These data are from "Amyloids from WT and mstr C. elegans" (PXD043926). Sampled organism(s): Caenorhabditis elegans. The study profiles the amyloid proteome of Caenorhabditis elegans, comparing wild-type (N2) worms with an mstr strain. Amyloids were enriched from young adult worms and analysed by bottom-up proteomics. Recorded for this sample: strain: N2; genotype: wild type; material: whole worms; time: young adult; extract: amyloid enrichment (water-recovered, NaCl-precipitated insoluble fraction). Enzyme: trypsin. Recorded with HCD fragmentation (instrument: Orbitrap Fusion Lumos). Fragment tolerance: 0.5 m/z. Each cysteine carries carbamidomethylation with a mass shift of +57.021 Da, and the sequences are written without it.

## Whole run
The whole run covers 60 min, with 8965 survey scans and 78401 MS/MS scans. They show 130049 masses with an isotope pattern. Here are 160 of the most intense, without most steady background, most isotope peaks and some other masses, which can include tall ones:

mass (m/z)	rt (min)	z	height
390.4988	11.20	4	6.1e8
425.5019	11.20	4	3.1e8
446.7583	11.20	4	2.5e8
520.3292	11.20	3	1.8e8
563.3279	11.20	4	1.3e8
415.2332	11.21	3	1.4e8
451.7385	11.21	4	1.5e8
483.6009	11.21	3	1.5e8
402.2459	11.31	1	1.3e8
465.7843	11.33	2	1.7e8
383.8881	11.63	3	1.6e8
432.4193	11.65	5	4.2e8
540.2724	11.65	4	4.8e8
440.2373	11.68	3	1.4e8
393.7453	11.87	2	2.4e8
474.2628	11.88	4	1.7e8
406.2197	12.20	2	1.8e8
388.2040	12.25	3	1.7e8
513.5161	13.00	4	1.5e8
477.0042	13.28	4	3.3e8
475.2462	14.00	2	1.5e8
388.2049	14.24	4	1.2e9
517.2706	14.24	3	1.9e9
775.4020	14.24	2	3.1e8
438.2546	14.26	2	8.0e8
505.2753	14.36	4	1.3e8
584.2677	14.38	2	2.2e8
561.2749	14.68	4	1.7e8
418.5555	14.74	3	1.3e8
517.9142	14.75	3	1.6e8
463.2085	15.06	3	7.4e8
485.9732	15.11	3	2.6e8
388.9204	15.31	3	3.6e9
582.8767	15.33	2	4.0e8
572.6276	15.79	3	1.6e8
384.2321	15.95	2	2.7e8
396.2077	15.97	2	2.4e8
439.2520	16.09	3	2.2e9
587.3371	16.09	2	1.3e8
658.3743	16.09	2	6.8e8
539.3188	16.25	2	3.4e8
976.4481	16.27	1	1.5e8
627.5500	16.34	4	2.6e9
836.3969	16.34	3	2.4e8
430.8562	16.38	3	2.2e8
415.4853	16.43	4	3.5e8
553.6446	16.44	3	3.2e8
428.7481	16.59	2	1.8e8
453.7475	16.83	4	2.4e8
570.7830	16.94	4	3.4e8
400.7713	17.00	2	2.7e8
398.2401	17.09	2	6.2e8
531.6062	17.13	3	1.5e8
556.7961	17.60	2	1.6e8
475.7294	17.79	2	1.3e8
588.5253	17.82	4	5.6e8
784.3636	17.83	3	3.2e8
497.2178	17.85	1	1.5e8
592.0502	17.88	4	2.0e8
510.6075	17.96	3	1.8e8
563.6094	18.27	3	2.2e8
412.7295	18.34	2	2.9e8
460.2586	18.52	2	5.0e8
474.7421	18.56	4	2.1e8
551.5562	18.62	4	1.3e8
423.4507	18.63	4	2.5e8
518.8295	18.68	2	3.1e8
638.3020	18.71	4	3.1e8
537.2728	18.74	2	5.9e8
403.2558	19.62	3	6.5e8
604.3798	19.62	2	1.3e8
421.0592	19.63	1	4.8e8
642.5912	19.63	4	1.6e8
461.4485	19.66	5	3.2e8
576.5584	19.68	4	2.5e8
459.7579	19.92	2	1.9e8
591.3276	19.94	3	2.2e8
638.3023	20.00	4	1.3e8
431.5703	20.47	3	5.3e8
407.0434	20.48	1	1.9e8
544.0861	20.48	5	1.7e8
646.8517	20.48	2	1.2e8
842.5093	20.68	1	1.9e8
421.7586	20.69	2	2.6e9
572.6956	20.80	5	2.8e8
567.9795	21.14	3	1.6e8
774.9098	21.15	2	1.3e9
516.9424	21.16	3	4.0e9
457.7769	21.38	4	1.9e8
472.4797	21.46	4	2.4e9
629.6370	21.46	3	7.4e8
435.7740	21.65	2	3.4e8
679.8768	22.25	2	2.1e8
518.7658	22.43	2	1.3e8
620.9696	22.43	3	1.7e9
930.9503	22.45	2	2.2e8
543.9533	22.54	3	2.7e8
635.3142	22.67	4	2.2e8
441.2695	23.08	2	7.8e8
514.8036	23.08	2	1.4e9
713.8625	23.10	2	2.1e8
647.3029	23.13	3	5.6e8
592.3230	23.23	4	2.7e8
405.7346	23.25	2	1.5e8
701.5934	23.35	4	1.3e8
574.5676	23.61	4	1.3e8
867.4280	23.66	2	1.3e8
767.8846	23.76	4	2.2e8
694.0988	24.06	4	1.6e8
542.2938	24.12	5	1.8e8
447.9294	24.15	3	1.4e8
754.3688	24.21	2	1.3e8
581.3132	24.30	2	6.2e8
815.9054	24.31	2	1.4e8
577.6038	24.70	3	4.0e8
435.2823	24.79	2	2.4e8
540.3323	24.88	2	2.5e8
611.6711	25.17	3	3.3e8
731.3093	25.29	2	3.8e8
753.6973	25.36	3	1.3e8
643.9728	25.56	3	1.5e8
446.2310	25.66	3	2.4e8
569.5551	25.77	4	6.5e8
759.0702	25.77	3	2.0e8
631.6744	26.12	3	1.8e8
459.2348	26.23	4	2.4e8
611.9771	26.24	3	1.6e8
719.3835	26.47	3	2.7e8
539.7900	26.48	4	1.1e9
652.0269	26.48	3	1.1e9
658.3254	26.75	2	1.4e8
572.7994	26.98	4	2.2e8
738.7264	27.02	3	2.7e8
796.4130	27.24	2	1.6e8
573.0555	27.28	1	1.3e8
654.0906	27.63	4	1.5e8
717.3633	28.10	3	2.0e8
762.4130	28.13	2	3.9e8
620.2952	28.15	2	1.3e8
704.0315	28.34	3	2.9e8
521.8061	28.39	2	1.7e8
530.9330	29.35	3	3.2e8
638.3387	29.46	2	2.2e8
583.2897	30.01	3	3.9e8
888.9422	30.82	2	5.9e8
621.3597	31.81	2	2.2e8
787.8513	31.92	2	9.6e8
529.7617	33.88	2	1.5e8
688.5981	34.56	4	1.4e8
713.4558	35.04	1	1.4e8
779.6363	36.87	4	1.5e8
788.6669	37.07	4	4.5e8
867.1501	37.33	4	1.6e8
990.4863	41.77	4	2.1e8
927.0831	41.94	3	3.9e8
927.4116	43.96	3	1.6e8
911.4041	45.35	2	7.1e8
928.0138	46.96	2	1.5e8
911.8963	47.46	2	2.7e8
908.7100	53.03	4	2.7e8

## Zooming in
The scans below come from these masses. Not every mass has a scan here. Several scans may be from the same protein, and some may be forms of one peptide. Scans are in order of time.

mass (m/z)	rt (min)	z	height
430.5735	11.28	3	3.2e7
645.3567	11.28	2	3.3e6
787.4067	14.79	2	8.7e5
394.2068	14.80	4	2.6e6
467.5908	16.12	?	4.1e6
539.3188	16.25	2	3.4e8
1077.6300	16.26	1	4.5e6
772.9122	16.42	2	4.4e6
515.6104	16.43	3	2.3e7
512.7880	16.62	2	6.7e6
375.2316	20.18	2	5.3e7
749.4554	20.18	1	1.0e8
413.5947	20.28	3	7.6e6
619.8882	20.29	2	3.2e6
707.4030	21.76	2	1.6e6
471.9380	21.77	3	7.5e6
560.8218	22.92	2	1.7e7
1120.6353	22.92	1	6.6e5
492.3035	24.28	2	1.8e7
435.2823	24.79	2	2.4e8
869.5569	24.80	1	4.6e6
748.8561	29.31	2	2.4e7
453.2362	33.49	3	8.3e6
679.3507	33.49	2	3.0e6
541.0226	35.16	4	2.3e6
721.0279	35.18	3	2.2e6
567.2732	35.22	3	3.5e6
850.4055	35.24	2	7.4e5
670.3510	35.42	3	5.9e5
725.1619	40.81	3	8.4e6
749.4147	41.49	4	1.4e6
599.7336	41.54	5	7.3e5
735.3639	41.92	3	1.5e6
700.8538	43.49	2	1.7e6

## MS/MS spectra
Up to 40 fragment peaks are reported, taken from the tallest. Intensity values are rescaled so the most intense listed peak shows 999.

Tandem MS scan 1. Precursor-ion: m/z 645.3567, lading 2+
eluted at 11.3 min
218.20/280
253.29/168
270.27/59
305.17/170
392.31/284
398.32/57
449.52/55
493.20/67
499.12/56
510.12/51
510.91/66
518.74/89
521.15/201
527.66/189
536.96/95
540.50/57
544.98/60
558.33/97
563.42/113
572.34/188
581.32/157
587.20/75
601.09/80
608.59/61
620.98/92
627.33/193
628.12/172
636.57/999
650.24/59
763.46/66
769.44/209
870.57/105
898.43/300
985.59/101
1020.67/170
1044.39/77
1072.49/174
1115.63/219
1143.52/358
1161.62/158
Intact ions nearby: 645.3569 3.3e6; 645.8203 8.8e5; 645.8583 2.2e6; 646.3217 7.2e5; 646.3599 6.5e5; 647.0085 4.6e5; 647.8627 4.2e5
Fragment assignments:
218.20,y2
305.17,y3
392.31,y4
521.15,y5
650.24,y6
763.46,y7
1020.67,y9
510.91,y9^2
270.27,b2
398.32,b3
769.44,b6
898.43,b7
985.59,b8
493.20,b8^2
1072.49,b9
536.96,b9^2
1143.52,b10
572.34,b10^2
253.29,b2-17
510.12,b4-17
870.57,a7
1115.63,a10
636.57,prec-18^2
Call: LRKELEESSAK
Assignment confidence: 99%

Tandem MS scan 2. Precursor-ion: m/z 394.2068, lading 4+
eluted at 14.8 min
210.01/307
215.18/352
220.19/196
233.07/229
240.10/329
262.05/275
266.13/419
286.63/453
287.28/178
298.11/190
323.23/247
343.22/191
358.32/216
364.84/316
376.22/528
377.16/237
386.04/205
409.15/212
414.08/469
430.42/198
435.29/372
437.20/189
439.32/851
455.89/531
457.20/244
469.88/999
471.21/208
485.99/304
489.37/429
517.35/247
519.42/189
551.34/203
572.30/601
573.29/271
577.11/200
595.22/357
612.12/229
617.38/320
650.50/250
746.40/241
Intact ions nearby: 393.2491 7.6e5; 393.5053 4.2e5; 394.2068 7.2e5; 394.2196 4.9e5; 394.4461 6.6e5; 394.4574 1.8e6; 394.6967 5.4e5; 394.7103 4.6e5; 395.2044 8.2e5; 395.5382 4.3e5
Fragment assignments:
262.05,y2
376.22,y3
489.37,y4
617.38,y5
746.40,y6
430.42,y7^2
287.28,y7^3
595.22,y10^2
457.20,b5
358.32,b7^2
650.50,y11-18^2
240.10,b3-17
Call: AGKEAEELEKINDK
Assignment confidence: 99%

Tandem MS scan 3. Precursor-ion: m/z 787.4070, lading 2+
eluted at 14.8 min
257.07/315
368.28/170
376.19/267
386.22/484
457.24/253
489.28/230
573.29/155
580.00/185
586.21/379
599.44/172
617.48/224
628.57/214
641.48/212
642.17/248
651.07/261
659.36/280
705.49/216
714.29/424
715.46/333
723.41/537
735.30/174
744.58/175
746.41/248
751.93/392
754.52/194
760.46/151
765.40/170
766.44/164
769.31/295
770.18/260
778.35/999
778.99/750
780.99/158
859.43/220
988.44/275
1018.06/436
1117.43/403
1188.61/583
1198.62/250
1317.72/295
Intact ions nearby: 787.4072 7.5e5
The same neutral mass as scan 2, in a different charge state and at about the same time. The peaks in common include that scan's b5, y3, y4, y5 and y6.
Fragment assignments:
376.19,y3
489.28,y4
617.48,y5
746.41,y6
859.43,y7
988.44,y8
1117.43,y9
1188.61,y10
1317.72,y11
659.36,y11^2
723.41,y12^2
751.93,y13^2
257.07,b3
386.22,b4
457.24,b5
586.21,b6
1198.62,b11
599.44,y5-18
368.28,b4-18
714.29,b13^2 or y12-18^2
778.35,prec-18^2
Call: AGKEAEELEKINDK
Assignment confidence: 99%

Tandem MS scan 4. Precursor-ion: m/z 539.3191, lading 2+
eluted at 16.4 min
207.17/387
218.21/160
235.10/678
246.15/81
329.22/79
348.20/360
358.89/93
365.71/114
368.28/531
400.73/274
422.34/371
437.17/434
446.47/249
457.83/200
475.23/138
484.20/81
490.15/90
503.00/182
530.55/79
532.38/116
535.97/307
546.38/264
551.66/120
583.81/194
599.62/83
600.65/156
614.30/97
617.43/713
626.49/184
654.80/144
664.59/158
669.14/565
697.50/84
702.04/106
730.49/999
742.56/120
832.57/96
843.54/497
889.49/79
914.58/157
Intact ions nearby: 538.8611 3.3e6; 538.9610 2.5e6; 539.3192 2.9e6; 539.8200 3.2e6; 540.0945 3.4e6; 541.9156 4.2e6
Fragment assignments:
218.21,y2
475.23,y4
546.38,y5
617.43,y6
730.49,y7
365.71,y7^2
843.54,y8
422.34,y8^2
914.58,y9
457.83,y9^2
235.10,b2
348.20,b3
532.38,b5
329.22,y3-18
207.17,a2
530.55,prec-18^2
Call: YAILAAKEAK
Assignment confidence: 99%

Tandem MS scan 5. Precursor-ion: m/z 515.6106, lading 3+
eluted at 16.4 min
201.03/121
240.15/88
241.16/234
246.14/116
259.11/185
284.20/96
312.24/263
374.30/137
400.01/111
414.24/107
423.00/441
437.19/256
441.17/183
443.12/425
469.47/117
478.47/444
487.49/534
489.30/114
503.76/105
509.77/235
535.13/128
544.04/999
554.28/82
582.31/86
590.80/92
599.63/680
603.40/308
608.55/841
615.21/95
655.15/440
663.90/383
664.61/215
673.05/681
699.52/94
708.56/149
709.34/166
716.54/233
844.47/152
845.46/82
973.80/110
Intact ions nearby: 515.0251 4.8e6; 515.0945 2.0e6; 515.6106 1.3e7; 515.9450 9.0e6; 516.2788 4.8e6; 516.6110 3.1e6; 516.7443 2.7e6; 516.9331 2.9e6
Fragment assignments:
246.14,y2
374.30,y3
489.30,y4
603.40,y5
716.54,y6
844.47,y7
423.00,y7^2
487.49,y8^2
544.04,y9^2
608.55,y10^2
673.05,y11^2
708.56,y12^2
201.03,b2
312.24,b3-18
441.17,b4-18
554.28,b5-18
509.77,prec-18^3
845.46,y7 iso1
Call: EAEELEKINDKVK
Assignment confidence: 99%

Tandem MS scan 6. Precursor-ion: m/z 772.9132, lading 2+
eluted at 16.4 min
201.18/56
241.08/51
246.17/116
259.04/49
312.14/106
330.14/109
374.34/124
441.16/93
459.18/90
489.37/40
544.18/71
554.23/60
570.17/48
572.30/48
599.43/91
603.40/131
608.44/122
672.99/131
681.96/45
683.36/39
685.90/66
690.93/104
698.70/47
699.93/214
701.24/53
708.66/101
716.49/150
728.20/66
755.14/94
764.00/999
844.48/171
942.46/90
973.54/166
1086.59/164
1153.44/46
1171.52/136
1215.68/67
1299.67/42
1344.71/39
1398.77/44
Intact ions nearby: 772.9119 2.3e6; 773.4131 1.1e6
Same neutral mass as scan 5, at another charge and at about the same time. The peaks in common include that scan's y3, y4, y5, y6, y7, y10^2, y11^2 and y12^2.
Fragment assignments:
246.17,y2
374.34,y3
489.37,y4
603.40,y5
716.49,y6
844.48,y7
973.54,y8
1086.59,y9
1215.68,y10
608.44,y10^2
1344.71,y11
672.99,y11^2
708.66,y12^2
201.18,b2
330.14,b3
459.18,b4
572.30,b5
701.24,b6
942.46,b8
1171.52,b10
1299.67,b11
599.43,y10-18^2
312.14,b3-18
441.16,b4-18
554.23,b5-18
683.36,b6-18
1153.44,b10-18
544.18,a5
764.00,prec-18^2
Call: EAEELEKINDKVK
Assignment confidence: 99%

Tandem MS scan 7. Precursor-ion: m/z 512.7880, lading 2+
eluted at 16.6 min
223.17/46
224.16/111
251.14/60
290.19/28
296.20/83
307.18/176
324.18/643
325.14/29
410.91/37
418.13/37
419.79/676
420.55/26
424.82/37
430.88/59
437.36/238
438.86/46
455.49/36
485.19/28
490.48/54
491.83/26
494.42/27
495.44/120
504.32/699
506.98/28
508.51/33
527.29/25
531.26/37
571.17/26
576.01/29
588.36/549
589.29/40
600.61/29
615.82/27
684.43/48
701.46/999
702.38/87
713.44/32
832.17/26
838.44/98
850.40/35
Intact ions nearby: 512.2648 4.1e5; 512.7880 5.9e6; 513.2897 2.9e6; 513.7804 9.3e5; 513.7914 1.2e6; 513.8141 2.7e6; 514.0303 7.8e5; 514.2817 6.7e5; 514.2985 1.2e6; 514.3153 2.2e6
Fragment assignments:
290.19,y2
418.13,y3
531.26,y4
588.36,y5
701.46,y6
838.44,y7
419.79,y7^2
324.18,b2
437.36,b3
850.40,b7
684.43,y6-17
296.20,a2
702.38,y6 iso1
Call: WHLGLKDR
Assignment confidence: 99%

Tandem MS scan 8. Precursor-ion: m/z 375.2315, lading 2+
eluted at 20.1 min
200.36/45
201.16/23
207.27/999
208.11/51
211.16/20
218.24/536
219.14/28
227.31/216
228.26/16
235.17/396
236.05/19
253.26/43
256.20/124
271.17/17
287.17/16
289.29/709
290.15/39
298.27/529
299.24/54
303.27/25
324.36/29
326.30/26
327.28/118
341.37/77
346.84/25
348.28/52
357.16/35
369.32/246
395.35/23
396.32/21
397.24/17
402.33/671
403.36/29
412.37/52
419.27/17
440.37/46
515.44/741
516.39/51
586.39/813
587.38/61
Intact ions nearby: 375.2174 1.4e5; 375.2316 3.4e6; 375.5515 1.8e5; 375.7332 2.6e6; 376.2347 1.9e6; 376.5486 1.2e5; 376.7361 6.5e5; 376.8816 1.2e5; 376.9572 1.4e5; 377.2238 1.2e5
Relative to scan 4, this peptide measures about 328.18 Da lighter. The peaks in common include scan 4's b2, b3 and y2. Moved by the same mass: scan 4's y6 to 289.29 (y3 here), y7 to 402.33 (y4 here), y8 to 515.44 (y5 here), y9 to 586.39 (y6 here).
Fragment assignments:
218.24,y2
289.29,y3
402.33,y4
515.44,y5
586.39,y6
235.17,b2
348.28,b3
207.27,a2
403.36,y4 iso1
516.39,y5 iso1
587.38,y6 iso1
Call: YAILAAK
Assignment confidence: 99%

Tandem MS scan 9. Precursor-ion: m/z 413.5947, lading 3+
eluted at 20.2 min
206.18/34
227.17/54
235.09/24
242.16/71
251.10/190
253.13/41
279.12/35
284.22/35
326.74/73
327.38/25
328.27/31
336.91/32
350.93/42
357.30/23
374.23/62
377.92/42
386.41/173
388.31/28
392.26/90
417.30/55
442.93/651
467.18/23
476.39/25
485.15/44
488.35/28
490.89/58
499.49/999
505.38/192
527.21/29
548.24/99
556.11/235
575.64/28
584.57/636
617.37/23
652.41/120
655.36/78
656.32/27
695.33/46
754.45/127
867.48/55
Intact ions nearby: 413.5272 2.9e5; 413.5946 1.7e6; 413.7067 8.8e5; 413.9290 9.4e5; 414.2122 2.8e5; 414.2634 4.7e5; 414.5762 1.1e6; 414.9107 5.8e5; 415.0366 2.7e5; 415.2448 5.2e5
Fragment assignments:
388.31,y3
336.91,y5^2
386.41,y6^2
442.93,y7^2
499.49,y8^2
556.11,y9^2
584.57,y10^2
242.16,b3
284.22,b6^2
695.33,b7
754.45,y6-17
Call: AGLLIVQRNVR
Assignment confidence: 99%

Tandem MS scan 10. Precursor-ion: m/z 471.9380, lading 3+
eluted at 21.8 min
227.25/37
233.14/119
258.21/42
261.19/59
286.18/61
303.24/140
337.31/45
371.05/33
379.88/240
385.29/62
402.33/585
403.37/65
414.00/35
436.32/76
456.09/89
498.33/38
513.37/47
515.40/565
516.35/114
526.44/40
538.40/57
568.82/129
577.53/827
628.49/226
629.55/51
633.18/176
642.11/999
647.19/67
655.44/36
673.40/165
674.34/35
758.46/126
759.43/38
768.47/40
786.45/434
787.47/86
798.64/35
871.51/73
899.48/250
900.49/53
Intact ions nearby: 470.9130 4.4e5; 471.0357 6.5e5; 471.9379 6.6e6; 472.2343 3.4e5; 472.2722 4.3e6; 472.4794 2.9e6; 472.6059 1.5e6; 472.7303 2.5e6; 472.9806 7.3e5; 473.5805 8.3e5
Fragment assignments:
303.24,y2
402.33,y3
515.40,y4
258.21,y4^2
628.49,y5
798.64,y7
513.37,y9^2
577.53,y10^2
642.11,y11^2
261.19,b2
673.40,b6
337.31,b6^2
786.45,b7
899.48,b8
286.18,y2-17
633.18,y11-18^2
655.44,b6-18
768.47,b7-18
233.14,a2
758.46,a7
403.37,y3 iso1
516.35,y4 iso1
629.55,y5 iso1
674.34,b6 iso1
787.47,b7 iso1
900.49,b8 iso1
Call: MEQRAGLLIVQR
Assignment confidence: 99%

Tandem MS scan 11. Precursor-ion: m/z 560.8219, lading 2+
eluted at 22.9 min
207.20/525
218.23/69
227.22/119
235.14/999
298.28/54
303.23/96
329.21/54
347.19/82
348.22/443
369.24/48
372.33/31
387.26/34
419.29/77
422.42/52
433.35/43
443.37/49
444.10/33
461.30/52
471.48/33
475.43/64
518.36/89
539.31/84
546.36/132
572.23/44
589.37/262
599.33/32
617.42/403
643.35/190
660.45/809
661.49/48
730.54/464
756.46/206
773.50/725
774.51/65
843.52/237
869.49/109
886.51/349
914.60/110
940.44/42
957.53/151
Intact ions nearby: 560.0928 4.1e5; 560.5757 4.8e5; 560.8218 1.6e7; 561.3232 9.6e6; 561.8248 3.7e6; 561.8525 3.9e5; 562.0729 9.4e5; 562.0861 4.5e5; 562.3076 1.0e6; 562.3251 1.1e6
Compared with scan 4, the neutral mass is about 43.01 Da heavier. The peaks in common include scan 4's b2, b3 and y2. Moved by the same mass, divided by the ion's charge: that scan's y4 to 518.36, y5 to 589.37, y6 to 660.45, y7 to 773.50, y7^2 to 387.26.
Fragment assignments:
218.23,y2
347.19,y3
518.36,y4
589.37,y5
660.45,y6
773.50,y7
387.26,y7^2
886.51,y8
235.14,b2
348.22,b3
461.30,b4
774.51,b7
329.21,y3-18
643.35,y6-17
869.49,y8-17
443.37,b4-18
207.20,a2
433.35,a4
756.46,b7-18 or y7-17
957.53,y9 or b9-17
661.49,y6 iso1
Call: YAILAAK[Carbamyl]EAK
Assignment confidence: 90%

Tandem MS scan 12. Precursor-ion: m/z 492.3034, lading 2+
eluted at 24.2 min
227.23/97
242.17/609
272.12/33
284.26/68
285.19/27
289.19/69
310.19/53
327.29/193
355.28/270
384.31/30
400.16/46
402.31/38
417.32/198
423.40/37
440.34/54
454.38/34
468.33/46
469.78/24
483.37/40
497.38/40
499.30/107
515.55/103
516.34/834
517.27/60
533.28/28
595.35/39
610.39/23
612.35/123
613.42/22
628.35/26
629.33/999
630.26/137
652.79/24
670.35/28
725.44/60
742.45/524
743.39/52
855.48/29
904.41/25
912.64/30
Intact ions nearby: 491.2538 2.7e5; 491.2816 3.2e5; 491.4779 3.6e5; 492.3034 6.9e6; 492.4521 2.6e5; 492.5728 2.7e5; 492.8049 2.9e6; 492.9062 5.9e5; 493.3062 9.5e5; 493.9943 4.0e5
Fragment assignments:
289.19,y2
417.32,y3
516.34,y4
629.33,y5
742.45,y6
855.48,y7
912.64,y8
242.17,b3
355.28,b4
468.33,b5
272.12,y2-17
400.16,y3-17
499.30,y4-17
612.35,y5-17
725.44,y6-17
327.29,a4
440.34,a5
483.37,prec-18^2
517.27,y4 iso1
613.42,y5-17 iso1
630.26,y5 iso1
743.39,y6 iso1
Call: AGLLIVQRN
Assignment confidence: 99%

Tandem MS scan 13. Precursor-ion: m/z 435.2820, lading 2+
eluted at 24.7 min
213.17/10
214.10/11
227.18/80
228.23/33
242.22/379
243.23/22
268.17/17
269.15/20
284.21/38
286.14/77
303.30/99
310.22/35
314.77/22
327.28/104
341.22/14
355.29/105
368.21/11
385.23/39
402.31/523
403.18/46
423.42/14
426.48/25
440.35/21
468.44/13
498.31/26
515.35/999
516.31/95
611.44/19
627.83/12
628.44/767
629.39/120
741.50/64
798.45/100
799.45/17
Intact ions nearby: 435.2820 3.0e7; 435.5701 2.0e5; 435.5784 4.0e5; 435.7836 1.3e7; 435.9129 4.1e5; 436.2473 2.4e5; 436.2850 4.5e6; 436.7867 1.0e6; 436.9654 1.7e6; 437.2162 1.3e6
Compared with scan 12, the neutral mass is about 114.04 Da lighter. Recurring here: scan 12's b3 and b4. Moved by the same mass: that scan's y3 to 303.30 (y2 here), y4 to 402.31 (y3 here), y5 to 515.35 (y4 here), y6 to 628.44 (y5 here), y7 to 741.50 (y6 here).
Fragment assignments:
303.30,y2
402.31,y3
515.35,y4
628.44,y5
314.77,y5^2
741.50,y6
798.45,y7
242.22,b3
355.29,b4
286.14,y2-17
385.23,y3-17
498.31,y4-17
327.28,a4
440.35,a5
426.48,prec-18^2
403.18,y3 iso1
516.31,y4 iso1
629.39,y5 iso1
799.45,y7 iso1
Call: AGLLIVQR
Assignment confidence: 99%

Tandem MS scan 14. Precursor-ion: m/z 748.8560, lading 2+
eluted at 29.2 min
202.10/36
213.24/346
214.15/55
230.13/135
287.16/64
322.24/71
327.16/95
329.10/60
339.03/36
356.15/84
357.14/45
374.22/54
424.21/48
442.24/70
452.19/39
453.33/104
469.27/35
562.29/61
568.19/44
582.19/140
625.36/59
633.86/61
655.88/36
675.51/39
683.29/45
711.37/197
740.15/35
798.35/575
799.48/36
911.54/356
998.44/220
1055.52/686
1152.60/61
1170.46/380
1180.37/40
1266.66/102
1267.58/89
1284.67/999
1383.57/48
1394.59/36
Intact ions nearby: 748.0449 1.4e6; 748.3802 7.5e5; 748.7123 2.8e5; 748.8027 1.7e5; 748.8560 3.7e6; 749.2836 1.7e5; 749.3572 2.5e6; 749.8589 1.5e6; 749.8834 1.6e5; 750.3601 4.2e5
Fragment assignments:
322.24,y2
453.33,y3
582.19,y4
711.37,y5
798.35,y6
911.54,y7
998.44,y8
1055.52,y9
1170.46,y10
1284.67,y11
1383.57,y12
213.24,b2
327.16,b3
442.24,b4
1152.60,y10-18
1266.66,y11-18
633.86,y11-18^2
424.21,b4-18
568.19,b6-18
799.48,y6 iso1
1267.58,y11-18 iso1
Call: LVNDGSLSEEMFR
Assignment confidence: 99%

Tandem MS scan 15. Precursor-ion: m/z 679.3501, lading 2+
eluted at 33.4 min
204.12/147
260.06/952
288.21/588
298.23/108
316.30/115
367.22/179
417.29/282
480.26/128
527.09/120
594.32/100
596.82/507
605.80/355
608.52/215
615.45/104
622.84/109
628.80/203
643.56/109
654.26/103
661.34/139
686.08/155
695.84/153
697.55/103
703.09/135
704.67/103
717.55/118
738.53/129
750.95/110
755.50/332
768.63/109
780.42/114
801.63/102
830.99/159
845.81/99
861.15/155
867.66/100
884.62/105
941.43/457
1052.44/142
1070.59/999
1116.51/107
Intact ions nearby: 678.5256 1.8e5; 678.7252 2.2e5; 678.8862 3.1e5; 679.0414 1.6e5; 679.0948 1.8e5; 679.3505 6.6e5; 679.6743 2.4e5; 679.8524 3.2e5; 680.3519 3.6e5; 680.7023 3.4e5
Fragment assignments:
204.12,y2
367.22,y3
480.26,y4
608.52,y5
755.50,y6
941.43,y7
1070.59,y8
628.80,y9^2
288.21,b2
417.29,b3
260.06,a2
Call: TWEWFKLYGK
Assignment confidence: 99%

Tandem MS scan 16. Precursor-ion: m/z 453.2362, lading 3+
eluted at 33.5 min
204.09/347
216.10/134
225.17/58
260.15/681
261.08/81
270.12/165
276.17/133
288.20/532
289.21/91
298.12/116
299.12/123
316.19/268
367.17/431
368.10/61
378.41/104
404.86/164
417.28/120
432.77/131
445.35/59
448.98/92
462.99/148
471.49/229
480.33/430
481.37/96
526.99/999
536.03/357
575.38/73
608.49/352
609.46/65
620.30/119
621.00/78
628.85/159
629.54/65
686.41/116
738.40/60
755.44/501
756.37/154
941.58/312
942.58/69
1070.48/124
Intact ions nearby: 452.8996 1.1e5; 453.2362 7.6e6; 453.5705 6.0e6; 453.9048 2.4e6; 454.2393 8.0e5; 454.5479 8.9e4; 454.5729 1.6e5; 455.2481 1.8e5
Same neutral mass as scan 15, at another charge and at about the same time. The peaks in common include that scan's y2, y3, y4, y5, y6, y7, y8 and y9^2.
Fragment assignments:
204.09,y2
367.17,y3
480.33,y4
608.49,y5
755.44,y6
378.41,y6^2
941.58,y7
471.49,y7^2
1070.48,y8
536.03,y8^2
628.85,y9^2
288.20,b2
417.28,b3
738.40,y6-17
526.99,y8-18^2
270.12,b2-18
260.15,a2
575.38,a4
368.10,y3 iso1
481.37,y4 iso1
609.46,y5 iso1
756.37,y6 iso1
942.58,y7 iso1
Call: TWEWFKLYGK
Assignment confidence: 99%

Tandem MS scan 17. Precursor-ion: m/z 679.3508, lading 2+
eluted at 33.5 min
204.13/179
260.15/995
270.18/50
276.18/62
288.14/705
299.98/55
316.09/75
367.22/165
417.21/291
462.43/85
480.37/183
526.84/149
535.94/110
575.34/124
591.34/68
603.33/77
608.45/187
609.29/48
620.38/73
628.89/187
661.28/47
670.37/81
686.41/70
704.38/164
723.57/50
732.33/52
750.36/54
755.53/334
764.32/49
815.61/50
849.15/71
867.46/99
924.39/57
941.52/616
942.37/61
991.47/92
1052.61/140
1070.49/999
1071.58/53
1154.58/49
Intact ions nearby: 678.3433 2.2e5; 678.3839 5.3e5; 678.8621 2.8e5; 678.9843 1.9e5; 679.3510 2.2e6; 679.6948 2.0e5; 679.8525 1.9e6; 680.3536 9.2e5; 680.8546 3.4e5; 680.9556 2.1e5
The same neutral mass as scan 16, in a different charge state and at about the same time. Shared peaks include that scan's y3, y4, y5, y6, y7, y8, y8^2 and y9^2.
Fragment assignments:
204.13,y2
367.22,y3
480.37,y4
608.45,y5
755.53,y6
941.52,y7
1070.49,y8
535.94,y8^2
628.89,y9^2
288.14,b2
417.21,b3
603.33,b4
750.36,b5
991.47,b7
1154.58,b8
462.43,y4-18
591.34,y5-17
924.39,y7-17
1052.61,y8-18
526.84,y8-18^2
270.18,b2-18
732.33,b5-18
260.15,a2
575.34,a4
670.37,prec-18^2
609.29,y5 iso1
942.37,y7 iso1
1071.58,y8 iso1
Call: TWEWFKLYGK
Assignment confidence: 99%

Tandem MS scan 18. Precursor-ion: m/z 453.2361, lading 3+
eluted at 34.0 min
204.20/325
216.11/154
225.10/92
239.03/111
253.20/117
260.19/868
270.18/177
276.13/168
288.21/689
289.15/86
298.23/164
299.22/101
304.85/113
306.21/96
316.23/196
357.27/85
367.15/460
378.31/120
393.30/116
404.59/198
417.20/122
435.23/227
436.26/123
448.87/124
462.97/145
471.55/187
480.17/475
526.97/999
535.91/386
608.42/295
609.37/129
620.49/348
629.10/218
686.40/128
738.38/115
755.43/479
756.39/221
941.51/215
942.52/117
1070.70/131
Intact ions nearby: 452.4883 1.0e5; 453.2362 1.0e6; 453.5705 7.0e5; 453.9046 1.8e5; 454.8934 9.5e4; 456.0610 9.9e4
Same precursor as scan 16. Shared peaks include scan 16's y5, y6, y6^2, y7, y7^2, y8, y8^2 and y9^2.
Fragment assignments:
204.20,y2
367.15,y3
480.17,y4
608.42,y5
304.85,y5^2
755.43,y6
378.31,y6^2
941.51,y7
471.55,y7^2
1070.70,y8
535.91,y8^2
629.10,y9^2
288.21,b2
417.20,b3
526.97,y8-18^2
270.18,b2-18
260.19,a2
609.37,y5 iso1
756.39,y6 iso1
942.52,y7 iso1
Call: TWEWFKLYGK
Assignment confidence: 99%

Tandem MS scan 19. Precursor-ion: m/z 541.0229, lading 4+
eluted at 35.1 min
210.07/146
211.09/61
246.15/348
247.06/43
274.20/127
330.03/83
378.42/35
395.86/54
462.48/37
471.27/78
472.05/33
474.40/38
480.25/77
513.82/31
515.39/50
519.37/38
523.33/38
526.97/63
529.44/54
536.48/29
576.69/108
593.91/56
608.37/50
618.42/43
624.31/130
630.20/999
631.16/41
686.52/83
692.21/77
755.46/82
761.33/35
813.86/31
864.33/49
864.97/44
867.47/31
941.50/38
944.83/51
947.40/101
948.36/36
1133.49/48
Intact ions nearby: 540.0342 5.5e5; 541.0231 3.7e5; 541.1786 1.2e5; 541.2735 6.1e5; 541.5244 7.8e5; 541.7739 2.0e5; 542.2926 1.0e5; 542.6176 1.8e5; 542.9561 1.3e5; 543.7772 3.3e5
Relative to scan 17, the neutral mass is about 803.38 Da heavier. Shared peaks include that scan's y4, y5, y6 and y7.
Fragment assignments:
480.25,y4
608.37,y5
755.46,y6
378.42,y6^2
941.50,y7
471.27,y7^2
813.86,y12^2
576.69,y13^3
944.83,y14^2
692.21,y15^3
274.20,b2
246.15,a2
630.20,y14^3 or b5-18
Call: SWCTLRTWEWFKLYGK
Assignment confidence: 99%

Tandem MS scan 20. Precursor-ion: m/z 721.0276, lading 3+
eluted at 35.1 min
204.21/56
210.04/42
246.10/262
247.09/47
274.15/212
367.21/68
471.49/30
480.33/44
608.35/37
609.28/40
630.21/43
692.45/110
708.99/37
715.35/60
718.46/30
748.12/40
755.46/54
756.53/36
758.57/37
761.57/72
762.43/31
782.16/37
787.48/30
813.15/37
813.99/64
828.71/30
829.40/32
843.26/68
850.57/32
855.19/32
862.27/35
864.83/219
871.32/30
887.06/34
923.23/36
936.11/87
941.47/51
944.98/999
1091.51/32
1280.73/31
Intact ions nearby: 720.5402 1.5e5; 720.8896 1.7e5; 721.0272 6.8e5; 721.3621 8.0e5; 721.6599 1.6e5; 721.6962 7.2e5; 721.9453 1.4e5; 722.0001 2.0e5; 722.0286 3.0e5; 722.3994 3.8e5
The same neutral mass as scan 19, in a different charge state and at about the same time. Shared peaks include that scan's b2, y4, y5, y6, y7, y12^2, y14^2 and y15^3.
Fragment assignments:
204.21,y2
367.21,y3
480.33,y4
608.35,y5
755.46,y6
941.47,y7
813.99,y12^2
864.83,y13^2
944.98,y14^2
692.45,y15^3
274.15,b2
1091.51,b8
246.10,a2
Call: SWCTLRTWEWFKLYGK
Assignment confidence: 99%

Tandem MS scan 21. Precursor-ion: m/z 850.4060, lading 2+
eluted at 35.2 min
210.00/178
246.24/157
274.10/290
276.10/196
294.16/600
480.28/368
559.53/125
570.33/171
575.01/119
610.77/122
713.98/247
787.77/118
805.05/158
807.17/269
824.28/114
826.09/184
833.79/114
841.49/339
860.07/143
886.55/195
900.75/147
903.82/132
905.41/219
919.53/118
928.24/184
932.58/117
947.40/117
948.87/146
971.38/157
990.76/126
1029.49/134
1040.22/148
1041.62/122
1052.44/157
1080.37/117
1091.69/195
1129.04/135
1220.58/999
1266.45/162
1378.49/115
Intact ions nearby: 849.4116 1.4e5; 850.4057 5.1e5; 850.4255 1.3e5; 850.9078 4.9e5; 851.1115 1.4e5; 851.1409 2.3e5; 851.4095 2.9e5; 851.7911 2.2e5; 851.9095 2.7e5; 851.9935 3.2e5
Relative to scan 20, the neutral mass is about 461.26 Da lighter. Recurring here: that scan's b2. Moved by the same mass, divided by the ion's charge: that scan's y6 to 294.16 (y2 here), y7 to 480.28 (y3 here), y14^2 to 713.98 (y10^2 here).
Fragment assignments:
294.16,y2
480.28,y3
1052.44,y7
713.98,y10^2
807.17,y11^2
274.10,b2
905.41,b7
1220.58,b9
610.77,b9^2
276.10,y2-18
246.24,a2
841.49,prec-18^2
Call: SWCTLRTWEWFK
Assignment confidence: 99%

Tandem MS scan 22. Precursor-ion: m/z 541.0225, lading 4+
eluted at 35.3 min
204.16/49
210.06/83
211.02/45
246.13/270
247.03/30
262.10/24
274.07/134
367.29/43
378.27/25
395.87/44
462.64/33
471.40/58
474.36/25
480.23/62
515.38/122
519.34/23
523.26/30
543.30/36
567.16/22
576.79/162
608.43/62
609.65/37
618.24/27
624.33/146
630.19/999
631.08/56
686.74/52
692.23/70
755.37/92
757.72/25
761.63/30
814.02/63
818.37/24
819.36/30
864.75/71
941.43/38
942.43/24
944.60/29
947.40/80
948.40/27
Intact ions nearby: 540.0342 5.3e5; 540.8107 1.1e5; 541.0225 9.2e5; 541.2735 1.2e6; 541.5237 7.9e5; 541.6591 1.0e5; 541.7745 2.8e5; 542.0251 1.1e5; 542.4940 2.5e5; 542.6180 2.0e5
Same neutral mass as scan 20, in a different charge state and at about the same time. The peaks in common include scan 20's y2, y3, y4, y5, y6, y7, y12^2 and y14^2.
Fragment assignments:
204.16,y2
367.29,y3
480.23,y4
608.43,y5
755.37,y6
378.27,y6^2
941.43,y7
814.02,y12^2
576.79,y13^3
944.60,y14^2
274.07,b2
246.13,a2
624.33,y14-18^3 or y14-17^3
630.19,y14^3 or b5-18
942.43,y7 iso1
Call: SWCTLRTWEWFKLYGK
Assignment confidence: 99%

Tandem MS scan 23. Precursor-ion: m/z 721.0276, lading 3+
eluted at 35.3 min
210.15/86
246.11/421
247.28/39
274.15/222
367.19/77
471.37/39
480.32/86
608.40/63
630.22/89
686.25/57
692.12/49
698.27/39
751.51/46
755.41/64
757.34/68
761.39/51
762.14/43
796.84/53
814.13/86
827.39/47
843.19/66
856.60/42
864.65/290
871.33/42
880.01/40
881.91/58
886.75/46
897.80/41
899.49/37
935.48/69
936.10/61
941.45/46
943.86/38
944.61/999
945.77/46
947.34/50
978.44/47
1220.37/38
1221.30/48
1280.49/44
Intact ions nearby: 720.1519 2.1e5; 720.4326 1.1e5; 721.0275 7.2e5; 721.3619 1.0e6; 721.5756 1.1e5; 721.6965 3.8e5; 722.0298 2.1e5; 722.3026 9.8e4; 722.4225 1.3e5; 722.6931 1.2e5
Same precursor as scan 20 and at about the same time. Shared peaks include scan 20's y3, y4, y5, y6, y7, y12^2, y13^2 and y14^2.
Fragment assignments:
367.19,y3
480.32,y4
608.40,y5
755.41,y6
941.45,y7
471.37,y7^2
757.34,y11^2
814.13,y12^2
864.65,y13^2
944.61,y14^2
274.15,b2
935.48,y14-18^2
246.11,a2
630.22,b5-18 or y14^3
Call: SWCTLRTWEWFKLYGK
Assignment confidence: 99%

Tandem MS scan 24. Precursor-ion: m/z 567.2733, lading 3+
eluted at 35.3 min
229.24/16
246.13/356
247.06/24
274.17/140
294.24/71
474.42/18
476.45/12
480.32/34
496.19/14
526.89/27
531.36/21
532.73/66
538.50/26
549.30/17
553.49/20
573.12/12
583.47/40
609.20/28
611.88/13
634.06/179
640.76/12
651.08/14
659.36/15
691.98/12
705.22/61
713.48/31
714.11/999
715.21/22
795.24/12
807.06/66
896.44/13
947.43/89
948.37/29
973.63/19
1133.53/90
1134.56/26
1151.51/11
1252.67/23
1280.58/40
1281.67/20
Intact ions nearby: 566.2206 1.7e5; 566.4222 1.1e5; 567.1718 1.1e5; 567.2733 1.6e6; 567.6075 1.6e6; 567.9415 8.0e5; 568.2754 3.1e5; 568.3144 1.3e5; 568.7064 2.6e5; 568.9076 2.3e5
Same neutral mass as scan 21, in a different charge state and at about the same time. Recurring here: scan 21's b2, y2, y3, y10^2 and y11^2.
Fragment assignments:
294.24,y2
480.32,y3
609.20,y4
896.44,y6
526.89,y7^2
583.47,y8^2
634.06,y9^2
714.11,y10^2
807.06,y11^2
538.50,y11^3
274.17,b2
246.13,a2
Call: SWCTLRTWEWFK
Assignment confidence: 99%

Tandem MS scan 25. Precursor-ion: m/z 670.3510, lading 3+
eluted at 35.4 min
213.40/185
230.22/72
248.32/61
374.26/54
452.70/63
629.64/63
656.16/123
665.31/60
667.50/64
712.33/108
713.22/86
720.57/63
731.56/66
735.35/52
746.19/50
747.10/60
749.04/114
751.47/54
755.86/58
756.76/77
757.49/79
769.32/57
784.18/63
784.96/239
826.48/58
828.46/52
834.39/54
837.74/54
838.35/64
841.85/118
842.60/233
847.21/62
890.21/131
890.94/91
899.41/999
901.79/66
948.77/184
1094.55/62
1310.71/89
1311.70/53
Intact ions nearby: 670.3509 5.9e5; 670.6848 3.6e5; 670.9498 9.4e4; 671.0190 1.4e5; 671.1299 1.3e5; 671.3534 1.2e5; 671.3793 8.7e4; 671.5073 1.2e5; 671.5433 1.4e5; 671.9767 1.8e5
Against scan 14, this peptide measures about 512.33 Da heavier. The peaks in common include scan 14's b2. Shifted by that mass: scan 14's y2 to 834.39 (y7 here), y4 to 1094.55 (y9 here), y6 to 1310.71 (y11 here).
Fragment assignments:
248.32,y2
834.39,y7
1094.55,y9
1310.71,y11
656.16,y11^2
712.33,y12^2
755.86,y13^2
841.85,y15^2
899.41,y16^2
948.77,y17^2
213.40,b2
230.22,y2-18
747.10,y13-18^2
890.21,y16-18^2
769.32,b8-17
1311.70,y11 iso1
Call: LVNDGSLSEEMFRIGLTK
Assignment confidence: 99%

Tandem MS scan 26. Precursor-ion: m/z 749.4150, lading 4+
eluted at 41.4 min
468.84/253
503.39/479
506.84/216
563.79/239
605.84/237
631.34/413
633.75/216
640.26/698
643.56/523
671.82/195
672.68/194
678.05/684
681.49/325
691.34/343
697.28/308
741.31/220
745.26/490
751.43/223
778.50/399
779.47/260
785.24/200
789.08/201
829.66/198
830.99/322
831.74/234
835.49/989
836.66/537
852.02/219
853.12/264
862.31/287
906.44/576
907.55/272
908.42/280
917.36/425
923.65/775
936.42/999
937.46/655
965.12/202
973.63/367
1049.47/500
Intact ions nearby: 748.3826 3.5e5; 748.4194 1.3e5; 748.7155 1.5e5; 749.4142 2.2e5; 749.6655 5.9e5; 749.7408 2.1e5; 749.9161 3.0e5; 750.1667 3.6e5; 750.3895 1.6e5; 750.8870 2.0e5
Fragment assignments:
503.39,y4
631.34,y5
778.50,y6
835.49,y7
936.42,y8
468.84,y8^2
1049.47,y9
853.12,y15^2
697.28,y18^3
906.44,b9
830.99,b15^2
917.36,b17^2
973.63,b18^2
745.26,prec-18^4
779.47,y6 iso1
836.66,y7 iso1
907.55,b9 iso1
937.46,y8 iso1
Call: AGVLAHLEDIRDEKLATILTGFQSQIR
Assignment confidence: 90%

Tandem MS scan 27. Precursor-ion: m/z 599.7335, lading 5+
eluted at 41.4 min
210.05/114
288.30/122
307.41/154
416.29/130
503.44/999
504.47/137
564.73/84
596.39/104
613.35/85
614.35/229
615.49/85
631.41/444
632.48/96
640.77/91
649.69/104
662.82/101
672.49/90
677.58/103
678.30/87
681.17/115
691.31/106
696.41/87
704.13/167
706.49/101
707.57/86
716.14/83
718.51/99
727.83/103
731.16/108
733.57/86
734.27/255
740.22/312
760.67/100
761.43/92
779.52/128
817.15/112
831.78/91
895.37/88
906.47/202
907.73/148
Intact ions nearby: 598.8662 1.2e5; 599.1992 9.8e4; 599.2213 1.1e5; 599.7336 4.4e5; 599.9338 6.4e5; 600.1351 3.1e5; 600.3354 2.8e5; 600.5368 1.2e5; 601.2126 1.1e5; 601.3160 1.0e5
Same neutral mass as scan 26, at another charge and at about the same time. Shared peaks include scan 26's b9, y4 and y5.
Fragment assignments:
288.30,y2
416.29,y3
503.44,y4
631.41,y5
906.47,b9
649.69,b18^3
740.22,b21^3
613.35,y5-18
614.35,y5-17
596.39,prec-18^5
504.47,y4 iso1
615.49,y5-17 iso1
632.48,y5 iso1
Call: AGVLAHLEDIRDEKLATILTGFQSQIR
Assignment confidence: 90%

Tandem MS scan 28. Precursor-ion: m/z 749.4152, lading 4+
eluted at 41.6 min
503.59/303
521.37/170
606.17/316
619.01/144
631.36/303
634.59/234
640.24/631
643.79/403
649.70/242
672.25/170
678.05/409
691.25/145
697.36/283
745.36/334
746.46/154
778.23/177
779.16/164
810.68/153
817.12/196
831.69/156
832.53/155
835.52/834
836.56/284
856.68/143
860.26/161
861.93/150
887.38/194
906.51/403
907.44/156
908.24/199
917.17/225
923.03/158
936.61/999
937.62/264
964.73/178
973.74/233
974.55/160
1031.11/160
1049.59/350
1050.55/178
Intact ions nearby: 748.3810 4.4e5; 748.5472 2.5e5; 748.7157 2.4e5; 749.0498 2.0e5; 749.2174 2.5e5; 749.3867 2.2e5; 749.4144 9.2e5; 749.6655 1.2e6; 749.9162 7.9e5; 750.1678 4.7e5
The same precursor as scan 26 and at about the same time. Shared peaks include that scan's b9, b17^2, b18^2, y5, y7, y8, y9 and y18^3.
Fragment assignments:
631.36,y5
835.52,y7
936.61,y8
1049.59,y9
697.36,y18^3
906.51,b9
917.17,b17^2
973.74,b18^2
908.24,b17-18^2
964.73,b18-18^2
521.37,a6
836.56,y7 iso1
907.44,b9 iso1
937.62,y8 iso1
1050.55,y9 iso1
Call: AGVLAHLEDIRDEKLATILTGFQSQIR
Assignment confidence: 90%

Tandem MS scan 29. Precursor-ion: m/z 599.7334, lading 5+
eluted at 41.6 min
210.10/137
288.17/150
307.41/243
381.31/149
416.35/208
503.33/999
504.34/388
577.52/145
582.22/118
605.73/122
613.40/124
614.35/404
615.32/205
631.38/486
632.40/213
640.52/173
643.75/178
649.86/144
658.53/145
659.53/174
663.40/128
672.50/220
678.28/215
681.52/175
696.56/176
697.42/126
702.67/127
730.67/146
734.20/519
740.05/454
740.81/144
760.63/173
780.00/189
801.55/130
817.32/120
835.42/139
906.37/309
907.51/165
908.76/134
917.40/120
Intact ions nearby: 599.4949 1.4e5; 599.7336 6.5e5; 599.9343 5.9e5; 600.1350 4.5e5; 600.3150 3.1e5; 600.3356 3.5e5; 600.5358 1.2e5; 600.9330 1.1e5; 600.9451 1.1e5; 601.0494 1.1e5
The same neutral mass as scan 26, in a different charge state and at about the same time. Shared peaks include that scan's b9, y4, y5 and y7.
Fragment assignments:
288.17,y2
416.35,y3
503.33,y4
631.38,y5
835.42,y7
906.37,b9
740.05,b21^3
613.40,y5-18
614.35,y5-17
210.10,b3-18
917.40,b17^2 or y24-18^3
504.34,y4 iso1
615.32,y5-17 iso1
632.40,y5 iso1
907.51,b9 iso1
Call: AGVLAHLEDIRDEKLATILTGFQSQIR
Assignment confidence: 90%

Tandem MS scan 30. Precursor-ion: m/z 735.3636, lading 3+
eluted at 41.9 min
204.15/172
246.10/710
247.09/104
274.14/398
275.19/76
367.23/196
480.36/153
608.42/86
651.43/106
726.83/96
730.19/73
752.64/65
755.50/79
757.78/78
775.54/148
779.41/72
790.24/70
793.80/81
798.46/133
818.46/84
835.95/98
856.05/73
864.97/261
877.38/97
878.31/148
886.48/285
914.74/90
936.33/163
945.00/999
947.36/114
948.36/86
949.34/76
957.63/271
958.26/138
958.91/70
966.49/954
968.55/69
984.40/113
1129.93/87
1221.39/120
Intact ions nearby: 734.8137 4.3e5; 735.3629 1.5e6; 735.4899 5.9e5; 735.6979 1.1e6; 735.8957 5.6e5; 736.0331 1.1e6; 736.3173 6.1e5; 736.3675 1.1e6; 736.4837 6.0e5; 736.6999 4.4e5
Fragment assignments: no assignments
Call: not identified

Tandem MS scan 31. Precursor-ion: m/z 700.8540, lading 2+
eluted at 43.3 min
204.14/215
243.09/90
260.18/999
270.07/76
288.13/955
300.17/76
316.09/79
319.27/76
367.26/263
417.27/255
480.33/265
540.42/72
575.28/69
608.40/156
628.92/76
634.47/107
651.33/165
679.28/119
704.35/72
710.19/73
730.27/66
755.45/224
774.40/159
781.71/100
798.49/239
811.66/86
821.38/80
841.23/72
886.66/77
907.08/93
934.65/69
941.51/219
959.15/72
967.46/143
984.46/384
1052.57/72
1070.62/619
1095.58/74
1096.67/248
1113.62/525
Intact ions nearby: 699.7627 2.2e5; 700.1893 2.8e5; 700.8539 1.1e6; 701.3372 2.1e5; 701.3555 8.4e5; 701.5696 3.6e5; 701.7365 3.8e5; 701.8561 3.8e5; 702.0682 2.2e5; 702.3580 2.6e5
Relative to scan 17, this peptide measures about 43.01 Da heavier. The peaks in common include that scan's b2, b3, y2, y3 and y4. Shifted by that mass: scan 17's y5 to 651.33, y6 to 798.49, y7 to 984.46, y8 to 1113.62.
Fragment assignments:
204.14,y2
367.26,y3
480.33,y4
651.33,y5
798.49,y6
984.46,y7
1113.62,y8
288.13,b2
417.27,b3
634.47,y5-17
967.46,y7-17
1095.58,y8-18
1096.67,y8-17
270.07,b2-18
260.18,a2
575.28,a4
Call: TWEWFK[Carbamyl]LYGK
Assignment confidence: 90%

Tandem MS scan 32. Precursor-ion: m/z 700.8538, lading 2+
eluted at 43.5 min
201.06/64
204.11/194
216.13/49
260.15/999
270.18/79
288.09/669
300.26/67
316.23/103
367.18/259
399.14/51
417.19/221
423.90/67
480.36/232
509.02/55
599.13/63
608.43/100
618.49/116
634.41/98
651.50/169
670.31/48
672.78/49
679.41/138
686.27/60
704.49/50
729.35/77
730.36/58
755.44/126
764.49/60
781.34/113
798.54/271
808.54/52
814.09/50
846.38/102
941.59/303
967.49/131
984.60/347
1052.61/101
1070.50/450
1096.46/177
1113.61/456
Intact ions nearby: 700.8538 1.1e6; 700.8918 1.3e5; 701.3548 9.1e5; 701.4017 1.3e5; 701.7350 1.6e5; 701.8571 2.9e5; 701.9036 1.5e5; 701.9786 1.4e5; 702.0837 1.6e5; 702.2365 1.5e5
Same precursor as scan 31 and at about the same time. Recurring here: scan 31's b3, y2, y3, y4, y5, y6, y7 and y8.
Fragment assignments:
204.11,y2
367.18,y3
480.36,y4
651.50,y5
798.54,y6
984.60,y7
1113.61,y8
288.09,b2
417.19,b3
634.41,y5-17
967.49,y7-17
270.18,b2-18
399.14,b3-18
260.15,a2
Call: TWEWFK[Carbamyl]LYGK
Assignment confidence: 90%

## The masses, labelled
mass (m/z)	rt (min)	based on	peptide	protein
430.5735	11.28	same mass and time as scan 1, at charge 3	LRKELEESSAK	unc-54
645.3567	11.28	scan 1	LRKELEESSAK	unc-54
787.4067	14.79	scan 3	AGKEAEELEKINDK	unc-54
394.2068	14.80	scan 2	AGKEAEELEKINDK	unc-54
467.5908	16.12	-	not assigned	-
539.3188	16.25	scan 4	YAILAAKEAK	unc-54 (or a close relative)
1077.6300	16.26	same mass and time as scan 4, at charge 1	YAILAAKEAK	unc-54 (or a close relative)
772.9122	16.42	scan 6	EAEELEKINDKVK	unc-54
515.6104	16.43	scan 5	EAEELEKINDKVK	unc-54
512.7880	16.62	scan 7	WHLGLKDR	unc-54
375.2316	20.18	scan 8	YAILAAK	unc-54 (or a close relative)
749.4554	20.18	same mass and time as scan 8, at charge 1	YAILAAK	unc-54 (or a close relative)
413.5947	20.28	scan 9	AGLLIVQRNVR	unc-54
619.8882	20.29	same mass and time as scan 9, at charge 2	AGLLIVQRNVR	unc-54
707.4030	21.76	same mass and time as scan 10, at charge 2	MEQRAGLLIVQR	unc-54
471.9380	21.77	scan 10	MEQRAGLLIVQR	unc-54
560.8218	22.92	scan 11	YAILAAK[Carbamyl]EAK	unc-54 (or a close relative)
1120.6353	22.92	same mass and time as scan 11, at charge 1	YAILAAK[Carbamyl]EAK	unc-54 (or a close relative)
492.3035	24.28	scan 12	AGLLIVQRN	unc-54
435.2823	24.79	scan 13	AGLLIVQR	unc-54
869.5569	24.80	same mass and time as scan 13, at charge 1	AGLLIVQR	unc-54
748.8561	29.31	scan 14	LVNDGSLSEEMFR	unc-54
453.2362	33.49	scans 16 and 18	TWEWFKLYGK	unc-54
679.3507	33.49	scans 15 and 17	TWEWFKLYGK	unc-54
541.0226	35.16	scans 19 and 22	SWCTLRTWEWFKLYGK	unc-54
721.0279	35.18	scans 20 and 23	SWCTLRTWEWFKLYGK	unc-54
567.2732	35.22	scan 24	SWCTLRTWEWFK	unc-54
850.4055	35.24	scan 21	SWCTLRTWEWFK	unc-54
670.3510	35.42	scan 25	LVNDGSLSEEMFRIGLTK	unc-54
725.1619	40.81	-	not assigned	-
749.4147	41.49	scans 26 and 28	AGVLAHLEDIRDEKLATILTGFQSQIR	unc-54
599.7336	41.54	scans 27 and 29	AGVLAHLEDIRDEKLATILTGFQSQIR	unc-54
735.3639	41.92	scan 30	not assigned	-
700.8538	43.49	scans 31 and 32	TWEWFK[Carbamyl]LYGK	unc-54

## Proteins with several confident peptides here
- Scans 1, 2, 3, 4, 5, 6, 7, 8, 9, 10, 11, 12, 13, 14, 15, 16, 17, 18, 19, 20, 21, 22, 23, 24, 25, 26, 27, 28, 29, 31 and 32: 16 peptides of Myosin-4 (unc-54, P02566). These scans cover residues 729-738, 754-771, 776-810, 814-844, 851-866 and 878-888 of its 1963 residues. 2 of the peptides could also come from a close relative.